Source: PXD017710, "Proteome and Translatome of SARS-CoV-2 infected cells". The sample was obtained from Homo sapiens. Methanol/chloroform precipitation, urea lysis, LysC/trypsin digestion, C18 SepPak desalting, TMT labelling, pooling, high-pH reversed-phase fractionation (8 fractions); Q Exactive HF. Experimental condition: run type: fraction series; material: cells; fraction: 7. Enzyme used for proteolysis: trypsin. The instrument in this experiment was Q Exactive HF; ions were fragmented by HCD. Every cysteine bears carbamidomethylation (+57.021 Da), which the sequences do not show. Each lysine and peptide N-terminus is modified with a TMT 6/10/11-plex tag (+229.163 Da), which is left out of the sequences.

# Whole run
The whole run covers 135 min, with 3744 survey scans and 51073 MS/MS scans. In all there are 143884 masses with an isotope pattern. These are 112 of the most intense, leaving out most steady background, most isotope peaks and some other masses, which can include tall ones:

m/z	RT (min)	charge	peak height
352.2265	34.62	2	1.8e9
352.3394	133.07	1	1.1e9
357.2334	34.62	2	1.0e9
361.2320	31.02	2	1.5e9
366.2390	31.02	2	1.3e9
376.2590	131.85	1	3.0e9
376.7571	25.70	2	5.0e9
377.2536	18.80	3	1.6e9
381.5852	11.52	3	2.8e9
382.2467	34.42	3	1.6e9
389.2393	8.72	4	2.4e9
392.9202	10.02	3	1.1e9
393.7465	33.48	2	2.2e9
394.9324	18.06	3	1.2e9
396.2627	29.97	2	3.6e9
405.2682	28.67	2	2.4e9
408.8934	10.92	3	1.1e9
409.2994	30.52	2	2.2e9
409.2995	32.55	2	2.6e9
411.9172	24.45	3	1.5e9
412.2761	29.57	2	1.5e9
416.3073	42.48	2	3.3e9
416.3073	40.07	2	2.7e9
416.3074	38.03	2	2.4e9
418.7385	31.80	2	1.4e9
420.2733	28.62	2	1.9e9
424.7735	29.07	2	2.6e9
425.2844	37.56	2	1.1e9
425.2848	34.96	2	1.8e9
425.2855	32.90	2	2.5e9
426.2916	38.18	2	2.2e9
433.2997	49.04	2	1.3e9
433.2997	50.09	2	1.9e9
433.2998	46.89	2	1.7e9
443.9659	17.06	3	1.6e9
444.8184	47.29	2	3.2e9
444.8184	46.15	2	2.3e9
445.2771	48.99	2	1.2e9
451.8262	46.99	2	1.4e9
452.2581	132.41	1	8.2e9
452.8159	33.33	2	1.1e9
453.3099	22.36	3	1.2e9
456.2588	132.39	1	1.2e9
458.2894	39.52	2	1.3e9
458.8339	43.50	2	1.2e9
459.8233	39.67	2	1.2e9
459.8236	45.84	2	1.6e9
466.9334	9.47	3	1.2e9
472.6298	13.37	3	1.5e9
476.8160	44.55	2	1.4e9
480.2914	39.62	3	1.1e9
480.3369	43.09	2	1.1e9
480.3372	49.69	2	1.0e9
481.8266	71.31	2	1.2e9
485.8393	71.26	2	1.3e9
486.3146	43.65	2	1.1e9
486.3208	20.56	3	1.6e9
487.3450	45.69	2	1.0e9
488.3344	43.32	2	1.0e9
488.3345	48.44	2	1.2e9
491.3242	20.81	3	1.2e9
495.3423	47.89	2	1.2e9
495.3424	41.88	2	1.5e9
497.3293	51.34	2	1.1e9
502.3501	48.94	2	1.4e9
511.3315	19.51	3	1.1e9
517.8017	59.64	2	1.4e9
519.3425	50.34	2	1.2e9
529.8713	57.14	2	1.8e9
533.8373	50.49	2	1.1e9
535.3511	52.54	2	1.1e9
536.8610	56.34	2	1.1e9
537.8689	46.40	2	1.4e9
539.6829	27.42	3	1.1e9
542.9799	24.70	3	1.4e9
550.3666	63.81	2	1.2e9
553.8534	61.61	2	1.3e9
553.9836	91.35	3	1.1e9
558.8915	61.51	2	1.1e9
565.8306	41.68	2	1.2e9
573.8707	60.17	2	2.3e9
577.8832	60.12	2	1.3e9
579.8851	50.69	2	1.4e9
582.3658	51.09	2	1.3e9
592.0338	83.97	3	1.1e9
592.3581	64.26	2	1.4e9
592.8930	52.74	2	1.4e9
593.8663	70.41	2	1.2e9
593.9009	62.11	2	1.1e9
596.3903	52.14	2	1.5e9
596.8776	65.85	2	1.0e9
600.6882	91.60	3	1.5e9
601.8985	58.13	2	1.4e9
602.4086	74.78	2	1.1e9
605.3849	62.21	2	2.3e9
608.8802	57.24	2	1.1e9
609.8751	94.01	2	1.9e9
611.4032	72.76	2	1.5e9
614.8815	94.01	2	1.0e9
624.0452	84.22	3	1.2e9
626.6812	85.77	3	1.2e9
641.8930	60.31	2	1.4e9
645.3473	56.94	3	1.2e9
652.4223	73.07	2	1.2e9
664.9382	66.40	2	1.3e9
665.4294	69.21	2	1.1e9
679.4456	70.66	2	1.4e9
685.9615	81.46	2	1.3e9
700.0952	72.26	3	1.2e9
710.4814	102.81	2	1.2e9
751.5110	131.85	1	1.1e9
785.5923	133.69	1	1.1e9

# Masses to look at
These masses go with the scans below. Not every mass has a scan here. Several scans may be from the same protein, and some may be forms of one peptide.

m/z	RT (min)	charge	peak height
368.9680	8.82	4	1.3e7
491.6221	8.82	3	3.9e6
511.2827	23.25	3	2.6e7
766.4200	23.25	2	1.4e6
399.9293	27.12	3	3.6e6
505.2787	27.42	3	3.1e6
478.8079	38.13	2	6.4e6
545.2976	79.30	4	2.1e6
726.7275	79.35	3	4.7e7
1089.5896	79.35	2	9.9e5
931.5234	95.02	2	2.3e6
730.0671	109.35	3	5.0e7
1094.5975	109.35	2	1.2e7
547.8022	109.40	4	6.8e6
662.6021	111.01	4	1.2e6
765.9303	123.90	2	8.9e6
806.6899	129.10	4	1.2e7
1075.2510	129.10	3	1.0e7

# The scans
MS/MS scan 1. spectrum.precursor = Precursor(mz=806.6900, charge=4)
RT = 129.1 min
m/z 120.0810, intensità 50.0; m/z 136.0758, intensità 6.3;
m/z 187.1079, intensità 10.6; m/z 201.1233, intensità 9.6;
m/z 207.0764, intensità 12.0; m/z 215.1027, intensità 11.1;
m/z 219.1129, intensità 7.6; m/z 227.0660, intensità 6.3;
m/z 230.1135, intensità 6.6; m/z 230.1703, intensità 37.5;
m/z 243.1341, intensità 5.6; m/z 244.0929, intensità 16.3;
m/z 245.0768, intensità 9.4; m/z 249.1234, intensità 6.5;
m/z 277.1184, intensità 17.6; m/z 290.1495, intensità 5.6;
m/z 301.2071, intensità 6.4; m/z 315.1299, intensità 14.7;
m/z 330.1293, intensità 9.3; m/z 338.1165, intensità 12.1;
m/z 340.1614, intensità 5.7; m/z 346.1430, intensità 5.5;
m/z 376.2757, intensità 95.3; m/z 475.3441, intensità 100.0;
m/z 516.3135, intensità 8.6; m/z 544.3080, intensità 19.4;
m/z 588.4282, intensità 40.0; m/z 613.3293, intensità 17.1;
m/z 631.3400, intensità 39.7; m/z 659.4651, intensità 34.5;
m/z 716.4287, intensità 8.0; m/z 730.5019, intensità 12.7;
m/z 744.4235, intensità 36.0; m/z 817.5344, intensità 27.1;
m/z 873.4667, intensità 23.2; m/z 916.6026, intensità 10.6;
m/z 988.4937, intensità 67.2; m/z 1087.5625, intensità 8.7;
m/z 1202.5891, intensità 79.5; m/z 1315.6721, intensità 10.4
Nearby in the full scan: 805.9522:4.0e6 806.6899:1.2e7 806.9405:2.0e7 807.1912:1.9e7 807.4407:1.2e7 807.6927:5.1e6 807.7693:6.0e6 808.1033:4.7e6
Fragment assignments: 376.2757 = y1, 475.3441 = y2, 588.4282 = y3, 659.4651 = y4, 730.5019 = y5, 817.5344 = y6, 916.6026 = y7, 301.2071 = b1, 544.3080 = b3, 631.3400 = b4, 744.4235 = b5, 873.4667 = b6, 988.4937 = b7, 1087.5625 = b8, 1202.5891 = b9, 1315.6721 = b10, 613.3293 = b4-H2O, 516.3135 = a3, 716.4287 = a5, 187.1079 = VS internal, 201.1233 = SL internal, 215.1027 = DV internal, 219.1129 = AF internal, 227.0660 = ED-H2O internal, 230.1135 = SAA internal, 243.1341 = LE internal, 244.0929 = NE internal, 245.0768 = ED internal, 249.1234 = FE-CO internal, 277.1184 = FE internal, 290.1495 = AFA internal, 315.1299 = NEA internal, 330.1293 = DVD internal, 120.0810 = imm. F, 230.1703 = whole tag
Putative IDs:
1. AGWSLEDVDIFEINEAFAAVSAAIVK: 99%
Protein: Acetyl-CoA acetyltransferase, cytosolic (ACAT2, Q9BWD1)

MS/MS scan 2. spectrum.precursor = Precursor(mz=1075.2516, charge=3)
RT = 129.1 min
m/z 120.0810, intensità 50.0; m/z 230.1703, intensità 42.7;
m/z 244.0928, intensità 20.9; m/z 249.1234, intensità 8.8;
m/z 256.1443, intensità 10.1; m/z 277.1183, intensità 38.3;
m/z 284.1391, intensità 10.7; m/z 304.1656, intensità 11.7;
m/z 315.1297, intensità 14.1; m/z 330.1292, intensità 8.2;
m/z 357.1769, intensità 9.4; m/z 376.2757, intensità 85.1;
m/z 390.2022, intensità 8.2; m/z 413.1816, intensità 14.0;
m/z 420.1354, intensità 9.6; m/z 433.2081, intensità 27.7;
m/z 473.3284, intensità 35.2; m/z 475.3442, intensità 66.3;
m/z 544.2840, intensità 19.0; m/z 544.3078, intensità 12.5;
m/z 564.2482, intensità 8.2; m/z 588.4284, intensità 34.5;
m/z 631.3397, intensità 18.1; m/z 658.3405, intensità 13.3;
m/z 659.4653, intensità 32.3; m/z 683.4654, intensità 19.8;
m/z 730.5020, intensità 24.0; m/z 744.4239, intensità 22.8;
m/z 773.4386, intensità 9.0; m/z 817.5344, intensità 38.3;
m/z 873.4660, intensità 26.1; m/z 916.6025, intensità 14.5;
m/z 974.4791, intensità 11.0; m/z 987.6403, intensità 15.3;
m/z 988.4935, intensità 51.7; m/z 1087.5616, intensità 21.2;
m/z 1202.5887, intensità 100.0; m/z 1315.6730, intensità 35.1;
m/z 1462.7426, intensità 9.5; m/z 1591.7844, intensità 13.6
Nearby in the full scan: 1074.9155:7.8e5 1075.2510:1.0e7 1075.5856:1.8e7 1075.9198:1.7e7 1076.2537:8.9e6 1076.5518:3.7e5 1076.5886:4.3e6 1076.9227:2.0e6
Same neutral mass as scan 1, in a different charge state and at about the same time. The peaks in common include that scan's b10, y1, y2, y3, y4, y5, y6 and y7.
Fragment assignments: 376.2757 = y1, 475.3442 = y2, 588.4284 = y3, 659.4653 = y4, 730.5020 = y5, 817.5344 = y6, 916.6025 = y7, 987.6403 = y8, 544.3078 = b3, 631.3397 = b4, 744.4239 = b5, 873.4660 = b6, 988.4935 = b7, 1087.5616 = b8, 1202.5887 = b9, 1315.6730 = b10, 1462.7426 = b11, 1591.7844 = b12, 244.0928 = NE internal, 249.1234 = FE-CO internal, 277.1183 = FE internal, 315.1297 = NEA internal, 330.1292 = DVD internal, 357.1769 = EIN internal, 390.2022 = IFE internal, 120.0810 = imm. F, 230.1703 = whole tag
Putative IDs:
1. AGWSLEDVDIFEINEAFAAVSAAIVK: 99%
Protein: Acetyl-CoA acetyltransferase, cytosolic (ACAT2, Q9BWD1)

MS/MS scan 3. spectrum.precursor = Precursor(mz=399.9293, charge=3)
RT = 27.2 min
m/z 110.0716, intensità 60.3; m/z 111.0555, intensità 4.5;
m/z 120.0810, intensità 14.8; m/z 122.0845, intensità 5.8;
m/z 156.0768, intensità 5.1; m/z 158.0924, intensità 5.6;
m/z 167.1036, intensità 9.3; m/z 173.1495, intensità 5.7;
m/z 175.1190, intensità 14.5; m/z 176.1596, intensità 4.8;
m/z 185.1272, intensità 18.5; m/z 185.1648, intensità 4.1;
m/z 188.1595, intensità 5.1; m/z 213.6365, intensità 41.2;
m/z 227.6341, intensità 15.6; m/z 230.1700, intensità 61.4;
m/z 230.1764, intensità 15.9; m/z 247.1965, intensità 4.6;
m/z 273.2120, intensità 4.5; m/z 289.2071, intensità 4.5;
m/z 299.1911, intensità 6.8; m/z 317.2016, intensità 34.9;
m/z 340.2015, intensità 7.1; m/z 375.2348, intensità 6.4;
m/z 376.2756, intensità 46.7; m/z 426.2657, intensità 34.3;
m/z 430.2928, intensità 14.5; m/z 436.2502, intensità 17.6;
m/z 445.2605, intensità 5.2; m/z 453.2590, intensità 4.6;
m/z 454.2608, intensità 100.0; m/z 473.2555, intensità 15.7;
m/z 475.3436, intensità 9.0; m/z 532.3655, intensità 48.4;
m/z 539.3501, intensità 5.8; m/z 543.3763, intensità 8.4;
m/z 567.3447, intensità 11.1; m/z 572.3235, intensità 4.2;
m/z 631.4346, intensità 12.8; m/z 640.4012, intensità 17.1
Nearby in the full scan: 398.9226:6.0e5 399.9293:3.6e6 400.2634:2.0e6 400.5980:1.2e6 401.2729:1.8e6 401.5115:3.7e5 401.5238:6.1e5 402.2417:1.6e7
Fragment assignments: 376.2756 = y1, 475.3436 = y2, 532.3655 = y3, 631.4346 = y4, 317.2016 = b1, 454.2608 = b2, 227.6341 = b2++, 567.3447 = b3, 436.2502 = b2-H2O, 289.2071 = a1, 426.2657 = a2, 539.3501 = a3, 110.0716 = imm. H, 230.1700 = whole tag
Putative IDs:
1. SHLVGVK: 90%

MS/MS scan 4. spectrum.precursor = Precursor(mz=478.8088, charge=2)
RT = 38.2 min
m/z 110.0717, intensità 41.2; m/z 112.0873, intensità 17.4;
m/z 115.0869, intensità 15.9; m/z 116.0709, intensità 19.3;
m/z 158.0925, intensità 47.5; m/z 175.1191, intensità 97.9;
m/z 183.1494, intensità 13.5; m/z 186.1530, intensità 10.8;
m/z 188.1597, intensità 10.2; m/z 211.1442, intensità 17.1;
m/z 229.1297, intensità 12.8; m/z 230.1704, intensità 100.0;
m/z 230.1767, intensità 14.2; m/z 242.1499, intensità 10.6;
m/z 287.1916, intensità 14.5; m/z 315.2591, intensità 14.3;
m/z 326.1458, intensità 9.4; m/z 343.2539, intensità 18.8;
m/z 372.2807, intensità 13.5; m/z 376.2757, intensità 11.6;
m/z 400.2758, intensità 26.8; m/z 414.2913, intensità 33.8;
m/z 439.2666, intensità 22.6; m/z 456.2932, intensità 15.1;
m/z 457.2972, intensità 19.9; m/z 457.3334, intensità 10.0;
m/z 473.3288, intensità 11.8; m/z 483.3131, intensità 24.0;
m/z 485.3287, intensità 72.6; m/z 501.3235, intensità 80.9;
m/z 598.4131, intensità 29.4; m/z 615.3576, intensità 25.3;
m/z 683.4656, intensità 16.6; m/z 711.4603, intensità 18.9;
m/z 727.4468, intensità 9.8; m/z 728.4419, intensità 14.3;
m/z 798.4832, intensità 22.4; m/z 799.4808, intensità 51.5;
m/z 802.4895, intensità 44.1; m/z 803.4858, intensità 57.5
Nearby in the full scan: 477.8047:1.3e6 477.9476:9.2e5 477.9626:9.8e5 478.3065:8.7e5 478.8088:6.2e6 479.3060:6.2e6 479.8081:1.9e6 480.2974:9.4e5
Fragment assignments: 175.1191 = y1, 456.2932 = y4, 287.1916 = b1, 400.2758 = b2, 501.3235 = b3, 711.4603 = b5, 158.0925 = y1-NH3, 229.1297 = y2-NH3, 439.2666 = y4-NH3, 483.3131 = b3-H2O, 372.2807 = a2, 473.3288 = a3, 683.4656 = a5, 112.0873 = imm. R-NH3, 230.1704 = whole tag
Putative IDs:
1. GLTPLAR: 98%
Protein: Acetyl-CoA acetyltransferase, cytosolic (ACAT2, Q9BWD1)

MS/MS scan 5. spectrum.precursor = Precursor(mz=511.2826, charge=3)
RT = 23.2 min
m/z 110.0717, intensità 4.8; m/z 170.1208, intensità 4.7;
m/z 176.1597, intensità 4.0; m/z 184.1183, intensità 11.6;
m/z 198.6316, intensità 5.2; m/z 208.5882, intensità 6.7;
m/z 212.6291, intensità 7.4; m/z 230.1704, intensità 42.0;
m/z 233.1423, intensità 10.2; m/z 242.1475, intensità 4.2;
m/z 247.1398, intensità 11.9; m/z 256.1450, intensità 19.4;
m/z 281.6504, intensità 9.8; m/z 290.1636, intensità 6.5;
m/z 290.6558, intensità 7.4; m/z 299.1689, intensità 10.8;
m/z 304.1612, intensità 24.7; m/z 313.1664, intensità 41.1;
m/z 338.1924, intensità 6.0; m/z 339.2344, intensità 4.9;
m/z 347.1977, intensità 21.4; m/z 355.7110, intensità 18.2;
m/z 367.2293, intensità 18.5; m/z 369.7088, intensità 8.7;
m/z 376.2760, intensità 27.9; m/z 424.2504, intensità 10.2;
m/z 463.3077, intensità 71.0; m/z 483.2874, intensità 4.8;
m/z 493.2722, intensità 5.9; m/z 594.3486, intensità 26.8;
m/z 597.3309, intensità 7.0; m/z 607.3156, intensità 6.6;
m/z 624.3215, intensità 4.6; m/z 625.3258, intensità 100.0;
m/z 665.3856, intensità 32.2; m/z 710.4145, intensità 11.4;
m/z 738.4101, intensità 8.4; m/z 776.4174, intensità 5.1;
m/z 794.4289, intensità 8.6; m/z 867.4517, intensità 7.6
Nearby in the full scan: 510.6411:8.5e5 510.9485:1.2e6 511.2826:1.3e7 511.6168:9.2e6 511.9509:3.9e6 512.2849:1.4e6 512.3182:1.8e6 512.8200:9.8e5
Fragment assignments: 376.2760 = y1, 463.3077 = y2, 594.3486 = y3, 665.3856 = y4, 794.4289 = y5, 367.2293 = b1, 184.1183 = b1++, 424.2504 = b2, 212.6291 = b2++, 256.1450 = b3++, 625.3258 = b4, 313.1664 = b4++, 738.4101 = b5, 369.7088 = b5++, 867.4517 = b6, 776.4174 = y5-H2O, 493.2722 = b3-H2O, 247.1398 = b3-H2O++, 607.3156 = b4-H2O, 304.1612 = b4-H2O++, 339.2344 = a1, 483.2874 = a3, 597.3309 = a4, 710.4145 = a5, 110.0717 = imm. H, 230.1704 = whole tag
Putative IDs:
1. HGSNIEAMSK: 99%
Protein: Acetyl-CoA acetyltransferase, cytosolic (ACAT2, Q9BWD1)

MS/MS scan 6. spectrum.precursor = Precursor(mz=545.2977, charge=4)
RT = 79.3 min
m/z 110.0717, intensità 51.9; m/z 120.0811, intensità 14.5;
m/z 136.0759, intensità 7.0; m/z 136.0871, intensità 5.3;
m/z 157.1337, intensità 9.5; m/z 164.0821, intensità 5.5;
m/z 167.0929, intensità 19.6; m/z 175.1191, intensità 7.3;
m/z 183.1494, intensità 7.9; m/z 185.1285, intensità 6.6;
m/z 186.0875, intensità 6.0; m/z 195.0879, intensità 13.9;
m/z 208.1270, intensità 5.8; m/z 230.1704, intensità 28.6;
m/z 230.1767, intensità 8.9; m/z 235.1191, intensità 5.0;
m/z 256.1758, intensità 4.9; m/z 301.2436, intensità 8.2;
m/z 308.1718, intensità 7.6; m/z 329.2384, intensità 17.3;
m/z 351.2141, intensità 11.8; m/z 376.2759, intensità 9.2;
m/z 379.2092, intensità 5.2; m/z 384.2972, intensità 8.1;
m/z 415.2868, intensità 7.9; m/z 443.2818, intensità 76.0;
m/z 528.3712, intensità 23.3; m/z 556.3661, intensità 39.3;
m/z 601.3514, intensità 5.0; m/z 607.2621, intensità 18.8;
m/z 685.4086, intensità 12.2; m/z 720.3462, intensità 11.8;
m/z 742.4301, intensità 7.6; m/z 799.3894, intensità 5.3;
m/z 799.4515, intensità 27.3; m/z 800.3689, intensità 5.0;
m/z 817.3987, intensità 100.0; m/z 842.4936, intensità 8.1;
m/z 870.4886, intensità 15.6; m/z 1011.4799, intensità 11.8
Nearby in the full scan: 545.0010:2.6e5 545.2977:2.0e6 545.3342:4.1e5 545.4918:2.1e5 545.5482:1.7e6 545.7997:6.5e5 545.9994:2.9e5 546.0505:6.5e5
Fragment assignments: 175.1191 = y1, 607.2621 = y6, 720.3462 = y7, 817.3987 = y8, 1011.4799 = y10, 329.2384 = b1, 443.2818 = b2, 556.3661 = b3, 685.4086 = b4, 742.4301 = b5, 799.4515 = b6, 870.4886 = b7, 799.3894 = y8-H2O, 800.3689 = y8-NH3, 301.2436 = a1, 415.2868 = a2, 528.3712 = a3, 842.4936 = a7, 157.1337 = AI-CO internal, 167.0929 = GH-CO internal, 185.1285 = AI internal, 186.0875 = GGA internal, 195.0879 = GH internal, 235.1191 = HP internal, 308.1718 = LGH internal, 379.2092 = ALGH internal, 110.0717 = imm. H, 230.1704 = whole tag
Putative IDs:
1. VNIEGGAIALGHPLGASGCR: 99%
Protein: Acetyl-CoA acetyltransferase, cytosolic (ACAT2, Q9BWD1)

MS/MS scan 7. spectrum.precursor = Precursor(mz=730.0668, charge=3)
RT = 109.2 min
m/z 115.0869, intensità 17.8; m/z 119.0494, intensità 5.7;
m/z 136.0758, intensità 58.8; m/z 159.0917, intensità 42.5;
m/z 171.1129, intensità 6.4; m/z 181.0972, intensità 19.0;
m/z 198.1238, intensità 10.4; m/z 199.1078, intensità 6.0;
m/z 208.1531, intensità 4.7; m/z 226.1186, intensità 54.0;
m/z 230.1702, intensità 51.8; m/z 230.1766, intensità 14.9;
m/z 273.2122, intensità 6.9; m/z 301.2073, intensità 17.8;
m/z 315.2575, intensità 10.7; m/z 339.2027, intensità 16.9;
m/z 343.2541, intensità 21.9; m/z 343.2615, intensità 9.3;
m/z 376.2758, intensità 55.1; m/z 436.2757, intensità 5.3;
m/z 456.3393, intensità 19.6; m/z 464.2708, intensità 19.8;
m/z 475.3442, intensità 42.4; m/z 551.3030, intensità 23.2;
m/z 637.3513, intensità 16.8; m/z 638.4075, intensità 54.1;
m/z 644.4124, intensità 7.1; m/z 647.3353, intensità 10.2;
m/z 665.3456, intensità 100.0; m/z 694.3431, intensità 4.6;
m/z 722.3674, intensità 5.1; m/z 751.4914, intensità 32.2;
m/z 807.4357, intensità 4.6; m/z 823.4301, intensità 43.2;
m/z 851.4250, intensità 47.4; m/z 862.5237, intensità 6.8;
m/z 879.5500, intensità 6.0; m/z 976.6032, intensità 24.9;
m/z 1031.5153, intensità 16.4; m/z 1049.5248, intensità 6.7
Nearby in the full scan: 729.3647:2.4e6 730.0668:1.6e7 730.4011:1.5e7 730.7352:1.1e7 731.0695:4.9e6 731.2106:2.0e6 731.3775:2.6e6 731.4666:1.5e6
Fragment assignments: 376.2758 = y1, 475.3442 = y2, 638.4075 = y3, 751.4914 = y4, 879.5500 = y5, 976.6032 = y6, 301.2073 = b1, 464.2708 = b2, 551.3030 = b3, 665.3456 = b4, 851.4250 = b5, 1049.5248 = b7, 862.5237 = y5-NH3, 647.3353 = b4-H2O, 1031.5153 = b7-H2O, 273.2122 = a1, 436.2757 = a2, 637.3513 = a4, 823.4301 = a5, 171.1129 = PT-CO internal, 181.0972 = PT-H2O internal, 198.1238 = PQ-CO internal, 199.1078 = PT internal, 226.1186 = PQ internal, 339.2027 = PQL internal, 136.0758 = imm. Y, 159.0917 = imm. W, 230.1702 = whole tag
Putative IDs:
1. AYSNWPTYPQLYVK: 99%
Protein: Glutaredoxin-3 (GLRX3, O76003)

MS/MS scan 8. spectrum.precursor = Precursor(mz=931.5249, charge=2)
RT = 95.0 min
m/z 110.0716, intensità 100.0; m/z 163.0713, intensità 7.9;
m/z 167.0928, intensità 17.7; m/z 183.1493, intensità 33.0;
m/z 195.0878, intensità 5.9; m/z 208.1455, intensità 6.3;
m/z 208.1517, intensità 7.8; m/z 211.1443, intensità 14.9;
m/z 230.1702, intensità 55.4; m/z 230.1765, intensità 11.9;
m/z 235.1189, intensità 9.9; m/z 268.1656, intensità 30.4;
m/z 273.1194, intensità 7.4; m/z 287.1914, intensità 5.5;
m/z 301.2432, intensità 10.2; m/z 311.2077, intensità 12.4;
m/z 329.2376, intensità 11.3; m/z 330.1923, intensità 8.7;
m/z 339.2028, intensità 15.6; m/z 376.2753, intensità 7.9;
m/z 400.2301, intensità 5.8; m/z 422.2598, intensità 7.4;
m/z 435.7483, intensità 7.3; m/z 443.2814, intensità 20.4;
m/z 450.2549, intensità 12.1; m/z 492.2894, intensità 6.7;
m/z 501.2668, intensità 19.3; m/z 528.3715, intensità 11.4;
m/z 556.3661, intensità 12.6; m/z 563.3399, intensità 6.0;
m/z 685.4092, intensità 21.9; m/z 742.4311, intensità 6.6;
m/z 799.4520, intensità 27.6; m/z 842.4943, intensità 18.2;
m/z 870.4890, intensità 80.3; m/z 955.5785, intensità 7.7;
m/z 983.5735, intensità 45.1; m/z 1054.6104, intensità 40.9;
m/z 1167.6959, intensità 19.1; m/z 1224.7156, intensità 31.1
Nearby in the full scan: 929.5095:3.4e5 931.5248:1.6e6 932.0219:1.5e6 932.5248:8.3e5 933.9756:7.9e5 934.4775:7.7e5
Relative to scan 6, this peptide measures about 316.13 Da lighter. Recurring here: scan 6's b1, b2, b3, b4, b5, b6 and b7. Moved by the same mass: scan 6's y8 to 501.2668 (y6 here).
Fragment assignments: 163.0713 = y2, 501.2668 = y6, 329.2376 = b1, 443.2814 = b2, 556.3661 = b3, 685.4092 = b4, 742.4311 = b5, 799.4520 = b6, 870.4890 = b7, 983.5735 = b8, 1054.6104 = b9, 1167.6959 = b10, 1224.7156 = b11, 273.1194 = y4-H2O, 301.2432 = a1, 528.3715 = a3, 842.4943 = a7, 955.5785 = a8, 167.0928 = GH-CO internal, 183.1493 = PL-CO internal, 195.0878 = GH internal, 211.1443 = PL internal, 235.1189 = HP internal, 268.1656 = PLG internal, 339.2028 = PLGA internal, 110.0716 = imm. H, 230.1702 = whole tag
Putative IDs:
1. VNIEGGAIALGHPLGASG: 99%
Protein: Acetyl-CoA acetyltransferase, cytosolic (ACAT2, Q9BWD1)

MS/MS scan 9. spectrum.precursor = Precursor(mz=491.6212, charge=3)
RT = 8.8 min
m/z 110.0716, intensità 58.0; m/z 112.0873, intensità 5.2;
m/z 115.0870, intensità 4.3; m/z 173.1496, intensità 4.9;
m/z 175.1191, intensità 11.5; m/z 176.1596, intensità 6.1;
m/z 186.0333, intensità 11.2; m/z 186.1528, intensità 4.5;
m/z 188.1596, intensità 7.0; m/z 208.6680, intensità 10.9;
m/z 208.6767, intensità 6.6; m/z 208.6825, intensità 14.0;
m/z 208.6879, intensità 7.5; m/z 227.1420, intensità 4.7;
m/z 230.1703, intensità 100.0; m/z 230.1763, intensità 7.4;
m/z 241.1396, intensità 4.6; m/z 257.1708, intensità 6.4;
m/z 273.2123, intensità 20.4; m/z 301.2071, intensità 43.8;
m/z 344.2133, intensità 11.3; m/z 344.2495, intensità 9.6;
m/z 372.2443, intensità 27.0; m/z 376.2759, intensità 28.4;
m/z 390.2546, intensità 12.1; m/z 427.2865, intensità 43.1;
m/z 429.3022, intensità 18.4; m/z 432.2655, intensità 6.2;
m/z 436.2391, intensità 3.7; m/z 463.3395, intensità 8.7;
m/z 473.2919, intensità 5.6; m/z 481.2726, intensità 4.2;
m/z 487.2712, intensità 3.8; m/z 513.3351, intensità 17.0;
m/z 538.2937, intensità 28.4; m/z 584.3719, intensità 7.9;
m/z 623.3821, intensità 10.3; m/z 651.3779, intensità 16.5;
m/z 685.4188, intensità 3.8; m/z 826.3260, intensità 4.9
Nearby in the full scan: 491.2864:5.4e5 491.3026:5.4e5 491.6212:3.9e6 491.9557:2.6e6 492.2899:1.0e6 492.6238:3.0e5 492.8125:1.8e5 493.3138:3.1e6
Fragment assignments: 376.2759 = y1, 513.3351 = y2, 257.1708 = y2++, 584.3719 = y3, 685.4188 = y4, 344.2133 = b1, 481.2726 = b2, 241.1396 = b2++, 538.2937 = b3, 651.3779 = b4, 436.2391 = b6-H2O++, 623.3821 = a4, 110.0716 = imm. H, 230.1703 = whole tag
Putative IDs:
1. NHGIHTAHK: 99%
Protein: Isoform 2 of Low molecular weight phosphotyrosine protein phosphatase (ACP1, P24666-2)

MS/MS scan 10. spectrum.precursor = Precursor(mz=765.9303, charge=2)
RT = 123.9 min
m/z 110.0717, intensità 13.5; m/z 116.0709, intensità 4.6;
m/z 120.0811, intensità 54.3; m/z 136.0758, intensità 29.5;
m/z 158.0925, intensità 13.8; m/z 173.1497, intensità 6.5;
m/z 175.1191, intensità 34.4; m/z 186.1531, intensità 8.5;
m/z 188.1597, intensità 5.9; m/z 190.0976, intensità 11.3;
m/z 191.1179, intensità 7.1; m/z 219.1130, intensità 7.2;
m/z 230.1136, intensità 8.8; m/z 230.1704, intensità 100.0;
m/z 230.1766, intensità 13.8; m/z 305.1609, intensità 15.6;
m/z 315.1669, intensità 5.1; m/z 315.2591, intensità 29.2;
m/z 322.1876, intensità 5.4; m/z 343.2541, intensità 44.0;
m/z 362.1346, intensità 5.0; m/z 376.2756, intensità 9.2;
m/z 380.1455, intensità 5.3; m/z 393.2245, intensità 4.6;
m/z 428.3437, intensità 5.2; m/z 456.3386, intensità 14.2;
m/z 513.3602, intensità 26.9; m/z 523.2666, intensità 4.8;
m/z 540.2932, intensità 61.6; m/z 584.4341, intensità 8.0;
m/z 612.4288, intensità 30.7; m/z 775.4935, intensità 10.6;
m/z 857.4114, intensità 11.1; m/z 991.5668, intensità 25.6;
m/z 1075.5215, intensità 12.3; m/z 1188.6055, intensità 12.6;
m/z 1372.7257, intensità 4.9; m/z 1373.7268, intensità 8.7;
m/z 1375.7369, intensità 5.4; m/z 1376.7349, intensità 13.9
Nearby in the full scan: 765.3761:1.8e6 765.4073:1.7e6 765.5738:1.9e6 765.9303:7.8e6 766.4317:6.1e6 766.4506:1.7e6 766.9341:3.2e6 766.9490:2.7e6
Fragment assignments: 175.1191 = y1, 322.1876 = y2, 393.2245 = y3, 540.2932 = y4, 1075.5215 = y9, 1188.6055 = y10, 343.2541 = b1, 456.3386 = b2, 513.3602 = b3, 612.4288 = b4, 775.4935 = b5, 991.5668 = b7, 158.0925 = y1-NH3, 305.1609 = y2-NH3, 523.2666 = y4-NH3, 315.2591 = a1, 428.3437 = a2, 584.4341 = a4, 191.1179 = FA-CO internal, 219.1130 = FA internal, 362.1346 = YTD-H2O internal, 380.1455 = YTD internal, 120.0811 = imm. F, 136.0758 = imm. Y, 230.1704 = whole tag
Putative IDs:
1. LIGVYTDFAFR: 99%
Protein: Polynucleotide 5'-hydroxyl-kinase NOL9 (NOL9, Q5SY16)

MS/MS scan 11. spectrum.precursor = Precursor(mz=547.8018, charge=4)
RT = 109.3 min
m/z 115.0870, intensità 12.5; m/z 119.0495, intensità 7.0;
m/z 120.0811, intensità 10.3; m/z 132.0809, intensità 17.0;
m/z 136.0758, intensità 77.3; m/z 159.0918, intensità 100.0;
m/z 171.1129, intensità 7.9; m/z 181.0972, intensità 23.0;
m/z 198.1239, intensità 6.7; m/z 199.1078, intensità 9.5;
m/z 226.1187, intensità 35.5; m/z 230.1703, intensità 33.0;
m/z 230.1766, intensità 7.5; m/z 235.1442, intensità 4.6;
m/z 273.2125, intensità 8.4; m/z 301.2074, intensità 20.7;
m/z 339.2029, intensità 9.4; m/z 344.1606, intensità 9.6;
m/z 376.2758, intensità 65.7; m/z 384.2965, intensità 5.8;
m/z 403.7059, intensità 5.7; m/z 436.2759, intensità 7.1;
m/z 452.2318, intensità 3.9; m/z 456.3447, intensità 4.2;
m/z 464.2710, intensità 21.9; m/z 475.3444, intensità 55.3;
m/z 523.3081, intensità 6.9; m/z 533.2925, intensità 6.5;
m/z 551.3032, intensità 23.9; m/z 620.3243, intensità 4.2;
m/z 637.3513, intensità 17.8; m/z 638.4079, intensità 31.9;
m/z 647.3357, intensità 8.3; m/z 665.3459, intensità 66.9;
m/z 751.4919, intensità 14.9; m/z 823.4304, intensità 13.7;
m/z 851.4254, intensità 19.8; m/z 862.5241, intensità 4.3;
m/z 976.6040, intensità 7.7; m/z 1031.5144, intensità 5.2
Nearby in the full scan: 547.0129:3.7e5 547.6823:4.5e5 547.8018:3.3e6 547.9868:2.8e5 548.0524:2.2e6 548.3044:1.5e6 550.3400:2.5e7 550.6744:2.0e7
Same neutral mass as scan 7, in a different charge state and at about the same time. Recurring here: that scan's b3, b4, b5, y1, y2, y3, y4 and y6.
Fragment assignments: 376.2758 = y1, 475.3444 = y2, 638.4079 = y3, 751.4919 = y4, 976.6040 = y6, 301.2074 = b1, 464.2710 = b2, 551.3032 = b3, 665.3459 = b4, 851.4254 = b5, 862.5241 = y5-NH3, 533.2925 = b3-H2O, 647.3357 = b4-H2O, 1031.5144 = b7-H2O, 273.2125 = a1, 436.2759 = a2, 523.3081 = a3, 637.3513 = a4, 823.4304 = a5, 171.1129 = PT-CO internal, 181.0972 = PT-H2O internal, 198.1239 = PQ-CO internal, 199.1078 = PT internal, 226.1187 = PQ internal, 339.2029 = PQL internal, 136.0758 = imm. Y, 159.0918 = imm. W, 230.1703 = whole tag
Putative IDs:
1. AYSNWPTYPQLYVK: 99%
Protein: Glutaredoxin-3 (GLRX3, O76003)

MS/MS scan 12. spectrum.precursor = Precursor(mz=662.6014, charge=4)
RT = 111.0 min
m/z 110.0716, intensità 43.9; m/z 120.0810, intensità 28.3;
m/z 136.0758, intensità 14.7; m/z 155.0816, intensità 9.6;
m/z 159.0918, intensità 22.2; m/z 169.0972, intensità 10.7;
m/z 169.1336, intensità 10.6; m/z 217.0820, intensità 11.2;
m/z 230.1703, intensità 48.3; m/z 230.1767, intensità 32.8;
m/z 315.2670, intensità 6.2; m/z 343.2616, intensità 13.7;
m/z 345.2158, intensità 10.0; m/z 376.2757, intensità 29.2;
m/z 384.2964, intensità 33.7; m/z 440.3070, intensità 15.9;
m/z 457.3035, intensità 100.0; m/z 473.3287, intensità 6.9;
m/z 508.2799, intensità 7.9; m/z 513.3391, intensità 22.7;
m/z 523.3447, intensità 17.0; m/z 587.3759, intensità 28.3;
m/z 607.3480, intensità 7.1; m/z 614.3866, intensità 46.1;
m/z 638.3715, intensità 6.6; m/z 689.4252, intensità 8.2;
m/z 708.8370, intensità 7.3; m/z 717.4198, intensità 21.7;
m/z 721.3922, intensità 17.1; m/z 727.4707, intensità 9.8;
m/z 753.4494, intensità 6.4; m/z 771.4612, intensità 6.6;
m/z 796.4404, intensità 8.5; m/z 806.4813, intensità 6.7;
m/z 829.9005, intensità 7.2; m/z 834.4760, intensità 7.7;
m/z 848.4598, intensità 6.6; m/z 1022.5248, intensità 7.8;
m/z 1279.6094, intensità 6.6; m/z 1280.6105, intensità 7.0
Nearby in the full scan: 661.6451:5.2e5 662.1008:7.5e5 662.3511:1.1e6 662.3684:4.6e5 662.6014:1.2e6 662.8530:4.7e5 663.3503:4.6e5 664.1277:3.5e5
Fragment assignments: no assignments
Putative IDs: unidentified

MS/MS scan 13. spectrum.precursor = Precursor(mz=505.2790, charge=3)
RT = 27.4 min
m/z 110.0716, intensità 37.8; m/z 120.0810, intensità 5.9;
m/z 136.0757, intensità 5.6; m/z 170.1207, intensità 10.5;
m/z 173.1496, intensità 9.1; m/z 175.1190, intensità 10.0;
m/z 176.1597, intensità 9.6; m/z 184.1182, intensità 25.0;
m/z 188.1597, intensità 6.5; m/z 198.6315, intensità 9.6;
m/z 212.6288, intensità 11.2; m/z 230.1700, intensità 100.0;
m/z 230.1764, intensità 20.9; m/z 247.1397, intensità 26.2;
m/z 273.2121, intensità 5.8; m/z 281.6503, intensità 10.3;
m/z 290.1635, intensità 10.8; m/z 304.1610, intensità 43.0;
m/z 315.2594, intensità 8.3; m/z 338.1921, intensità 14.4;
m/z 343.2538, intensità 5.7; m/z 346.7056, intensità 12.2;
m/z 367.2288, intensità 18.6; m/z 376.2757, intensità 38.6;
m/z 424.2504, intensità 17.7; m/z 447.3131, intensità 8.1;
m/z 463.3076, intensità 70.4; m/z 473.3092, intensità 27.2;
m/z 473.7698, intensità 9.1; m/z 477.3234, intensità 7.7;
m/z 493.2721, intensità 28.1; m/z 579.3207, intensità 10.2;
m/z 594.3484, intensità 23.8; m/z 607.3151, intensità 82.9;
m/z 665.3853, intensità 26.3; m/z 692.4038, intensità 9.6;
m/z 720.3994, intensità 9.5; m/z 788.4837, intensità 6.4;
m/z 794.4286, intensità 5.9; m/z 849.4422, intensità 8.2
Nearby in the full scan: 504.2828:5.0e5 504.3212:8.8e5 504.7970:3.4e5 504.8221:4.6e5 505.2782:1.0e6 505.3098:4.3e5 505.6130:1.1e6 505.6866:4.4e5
Compared with scan 5, this peptide measures about 18.01 Da lighter. The peaks in common include scan 5's b1++, b2, b2++, y1, y2, y3, y4 and y5. Shifted by that mass, divided by the ion's charge: that scan's b3++ to 247.1397, b4 to 607.3151, b4++ to 304.1610, b5 to 720.3994, b6 to 849.4422.
Fragment assignments: 376.2757 = y1, 463.3076 = y2, 594.3484 = y3, 665.3853 = y4, 794.4286 = y5, 367.2288 = b1, 184.1182 = b1++, 424.2504 = b2, 212.6288 = b2++, 493.2721 = b3, 247.1397 = b3++, 607.3151 = b4, 304.1610 = b4++, 720.3994 = b5, 849.4422 = b6, 579.3207 = a4, 692.4038 = a5, 110.0716 = imm. H, 230.1700 = whole tag
Putative IDs:
1. HGS[-18.0106]NIEAMSK: 90%
Protein: Acetyl-CoA acetyltransferase, cytosolic (ACAT2, Q9BWD1)

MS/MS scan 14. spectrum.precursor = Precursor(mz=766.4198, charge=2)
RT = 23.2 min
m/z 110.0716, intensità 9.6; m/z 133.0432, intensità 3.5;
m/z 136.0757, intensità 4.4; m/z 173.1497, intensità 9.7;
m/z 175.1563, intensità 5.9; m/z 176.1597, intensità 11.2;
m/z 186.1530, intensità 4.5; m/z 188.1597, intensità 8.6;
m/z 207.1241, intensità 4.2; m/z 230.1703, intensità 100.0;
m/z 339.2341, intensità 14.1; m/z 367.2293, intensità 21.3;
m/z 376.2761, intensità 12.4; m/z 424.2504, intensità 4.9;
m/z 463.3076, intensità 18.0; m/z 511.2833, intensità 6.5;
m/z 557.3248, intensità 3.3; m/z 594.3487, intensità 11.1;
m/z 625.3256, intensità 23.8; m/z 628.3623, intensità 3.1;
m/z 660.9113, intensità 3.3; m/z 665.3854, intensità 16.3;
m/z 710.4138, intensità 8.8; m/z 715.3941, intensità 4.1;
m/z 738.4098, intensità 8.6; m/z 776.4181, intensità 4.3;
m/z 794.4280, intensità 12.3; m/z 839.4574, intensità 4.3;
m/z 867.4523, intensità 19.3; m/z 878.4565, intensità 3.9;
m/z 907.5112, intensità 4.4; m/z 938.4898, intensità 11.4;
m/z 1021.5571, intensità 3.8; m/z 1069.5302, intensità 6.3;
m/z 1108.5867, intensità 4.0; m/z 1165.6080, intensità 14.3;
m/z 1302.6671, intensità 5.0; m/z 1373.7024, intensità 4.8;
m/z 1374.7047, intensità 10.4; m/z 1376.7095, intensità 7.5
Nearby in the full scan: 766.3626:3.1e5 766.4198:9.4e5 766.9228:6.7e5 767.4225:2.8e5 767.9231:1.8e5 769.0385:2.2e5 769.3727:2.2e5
Same neutral mass as scan 5, in a different charge state and at about the same time. The peaks in common include that scan's b4, b5, b6, y1, y2, y3, y4 and y5.
Fragment assignments: 376.2761 = y1, 463.3076 = y2, 594.3487 = y3, 665.3854 = y4, 794.4280 = y5, 907.5112 = y6, 1021.5571 = y7, 1108.5867 = y8, 1165.6080 = y9, 367.2293 = b1, 424.2504 = b2, 511.2833 = b3, 625.3256 = b4, 738.4098 = b5, 867.4523 = b6, 938.4898 = b7, 1069.5302 = b8, 776.4181 = y5-H2O, 339.2341 = a1, 710.4138 = a5, 839.4574 = a6, 110.0716 = imm. H, 230.1703 = whole tag
Putative IDs:
1. HGSNIEAMSK: 99%
Protein: Acetyl-CoA acetyltransferase, cytosolic (ACAT2, Q9BWD1)

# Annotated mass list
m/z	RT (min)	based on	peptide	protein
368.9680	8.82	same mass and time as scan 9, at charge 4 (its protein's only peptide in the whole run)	NHGIHTAHK	ACP1 (rests on one peptide)
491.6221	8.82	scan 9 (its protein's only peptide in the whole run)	NHGIHTAHK	ACP1 (rests on one peptide)
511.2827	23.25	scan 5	HGSNIEAMSK	ACAT2
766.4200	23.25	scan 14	HGSNIEAMSK	ACAT2
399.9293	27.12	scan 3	SHLVGVK	-
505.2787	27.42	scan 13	HGS[-18.0106]NIEAMSK	ACAT2
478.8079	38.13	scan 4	GLTPLAR	ACAT2
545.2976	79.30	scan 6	VNIEGGAIALGHPLGASGCR	ACAT2
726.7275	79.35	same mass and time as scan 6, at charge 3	VNIEGGAIALGHPLGASGCR	ACAT2
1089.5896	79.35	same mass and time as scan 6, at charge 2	VNIEGGAIALGHPLGASGCR	ACAT2
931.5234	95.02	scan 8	VNIEGGAIALGHPLGASG	ACAT2
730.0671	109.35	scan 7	AYSNWPTYPQLYVK	GLRX3
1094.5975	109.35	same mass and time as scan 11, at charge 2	AYSNWPTYPQLYVK	GLRX3
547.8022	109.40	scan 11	AYSNWPTYPQLYVK	GLRX3
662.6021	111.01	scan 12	not assigned	-
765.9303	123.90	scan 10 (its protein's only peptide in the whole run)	LIGVYTDFAFR	NOL9 (rests on one peptide)
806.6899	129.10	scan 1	AGWSLEDVDIFEINEAFAAVSAAIVK	ACAT2
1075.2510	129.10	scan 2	AGWSLEDVDIFEINEAFAAVSAAIVK	ACAT2

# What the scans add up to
- Scans 1, 2, 4, 5, 6, 8, 13 and 14: 5 peptides of Acetyl-CoA acetyltransferase, cytosolic (ACAT2, Q9BWD1). These scans cover residues 224-233, 273-279, 308-333 and 342-361 of its 397 residues.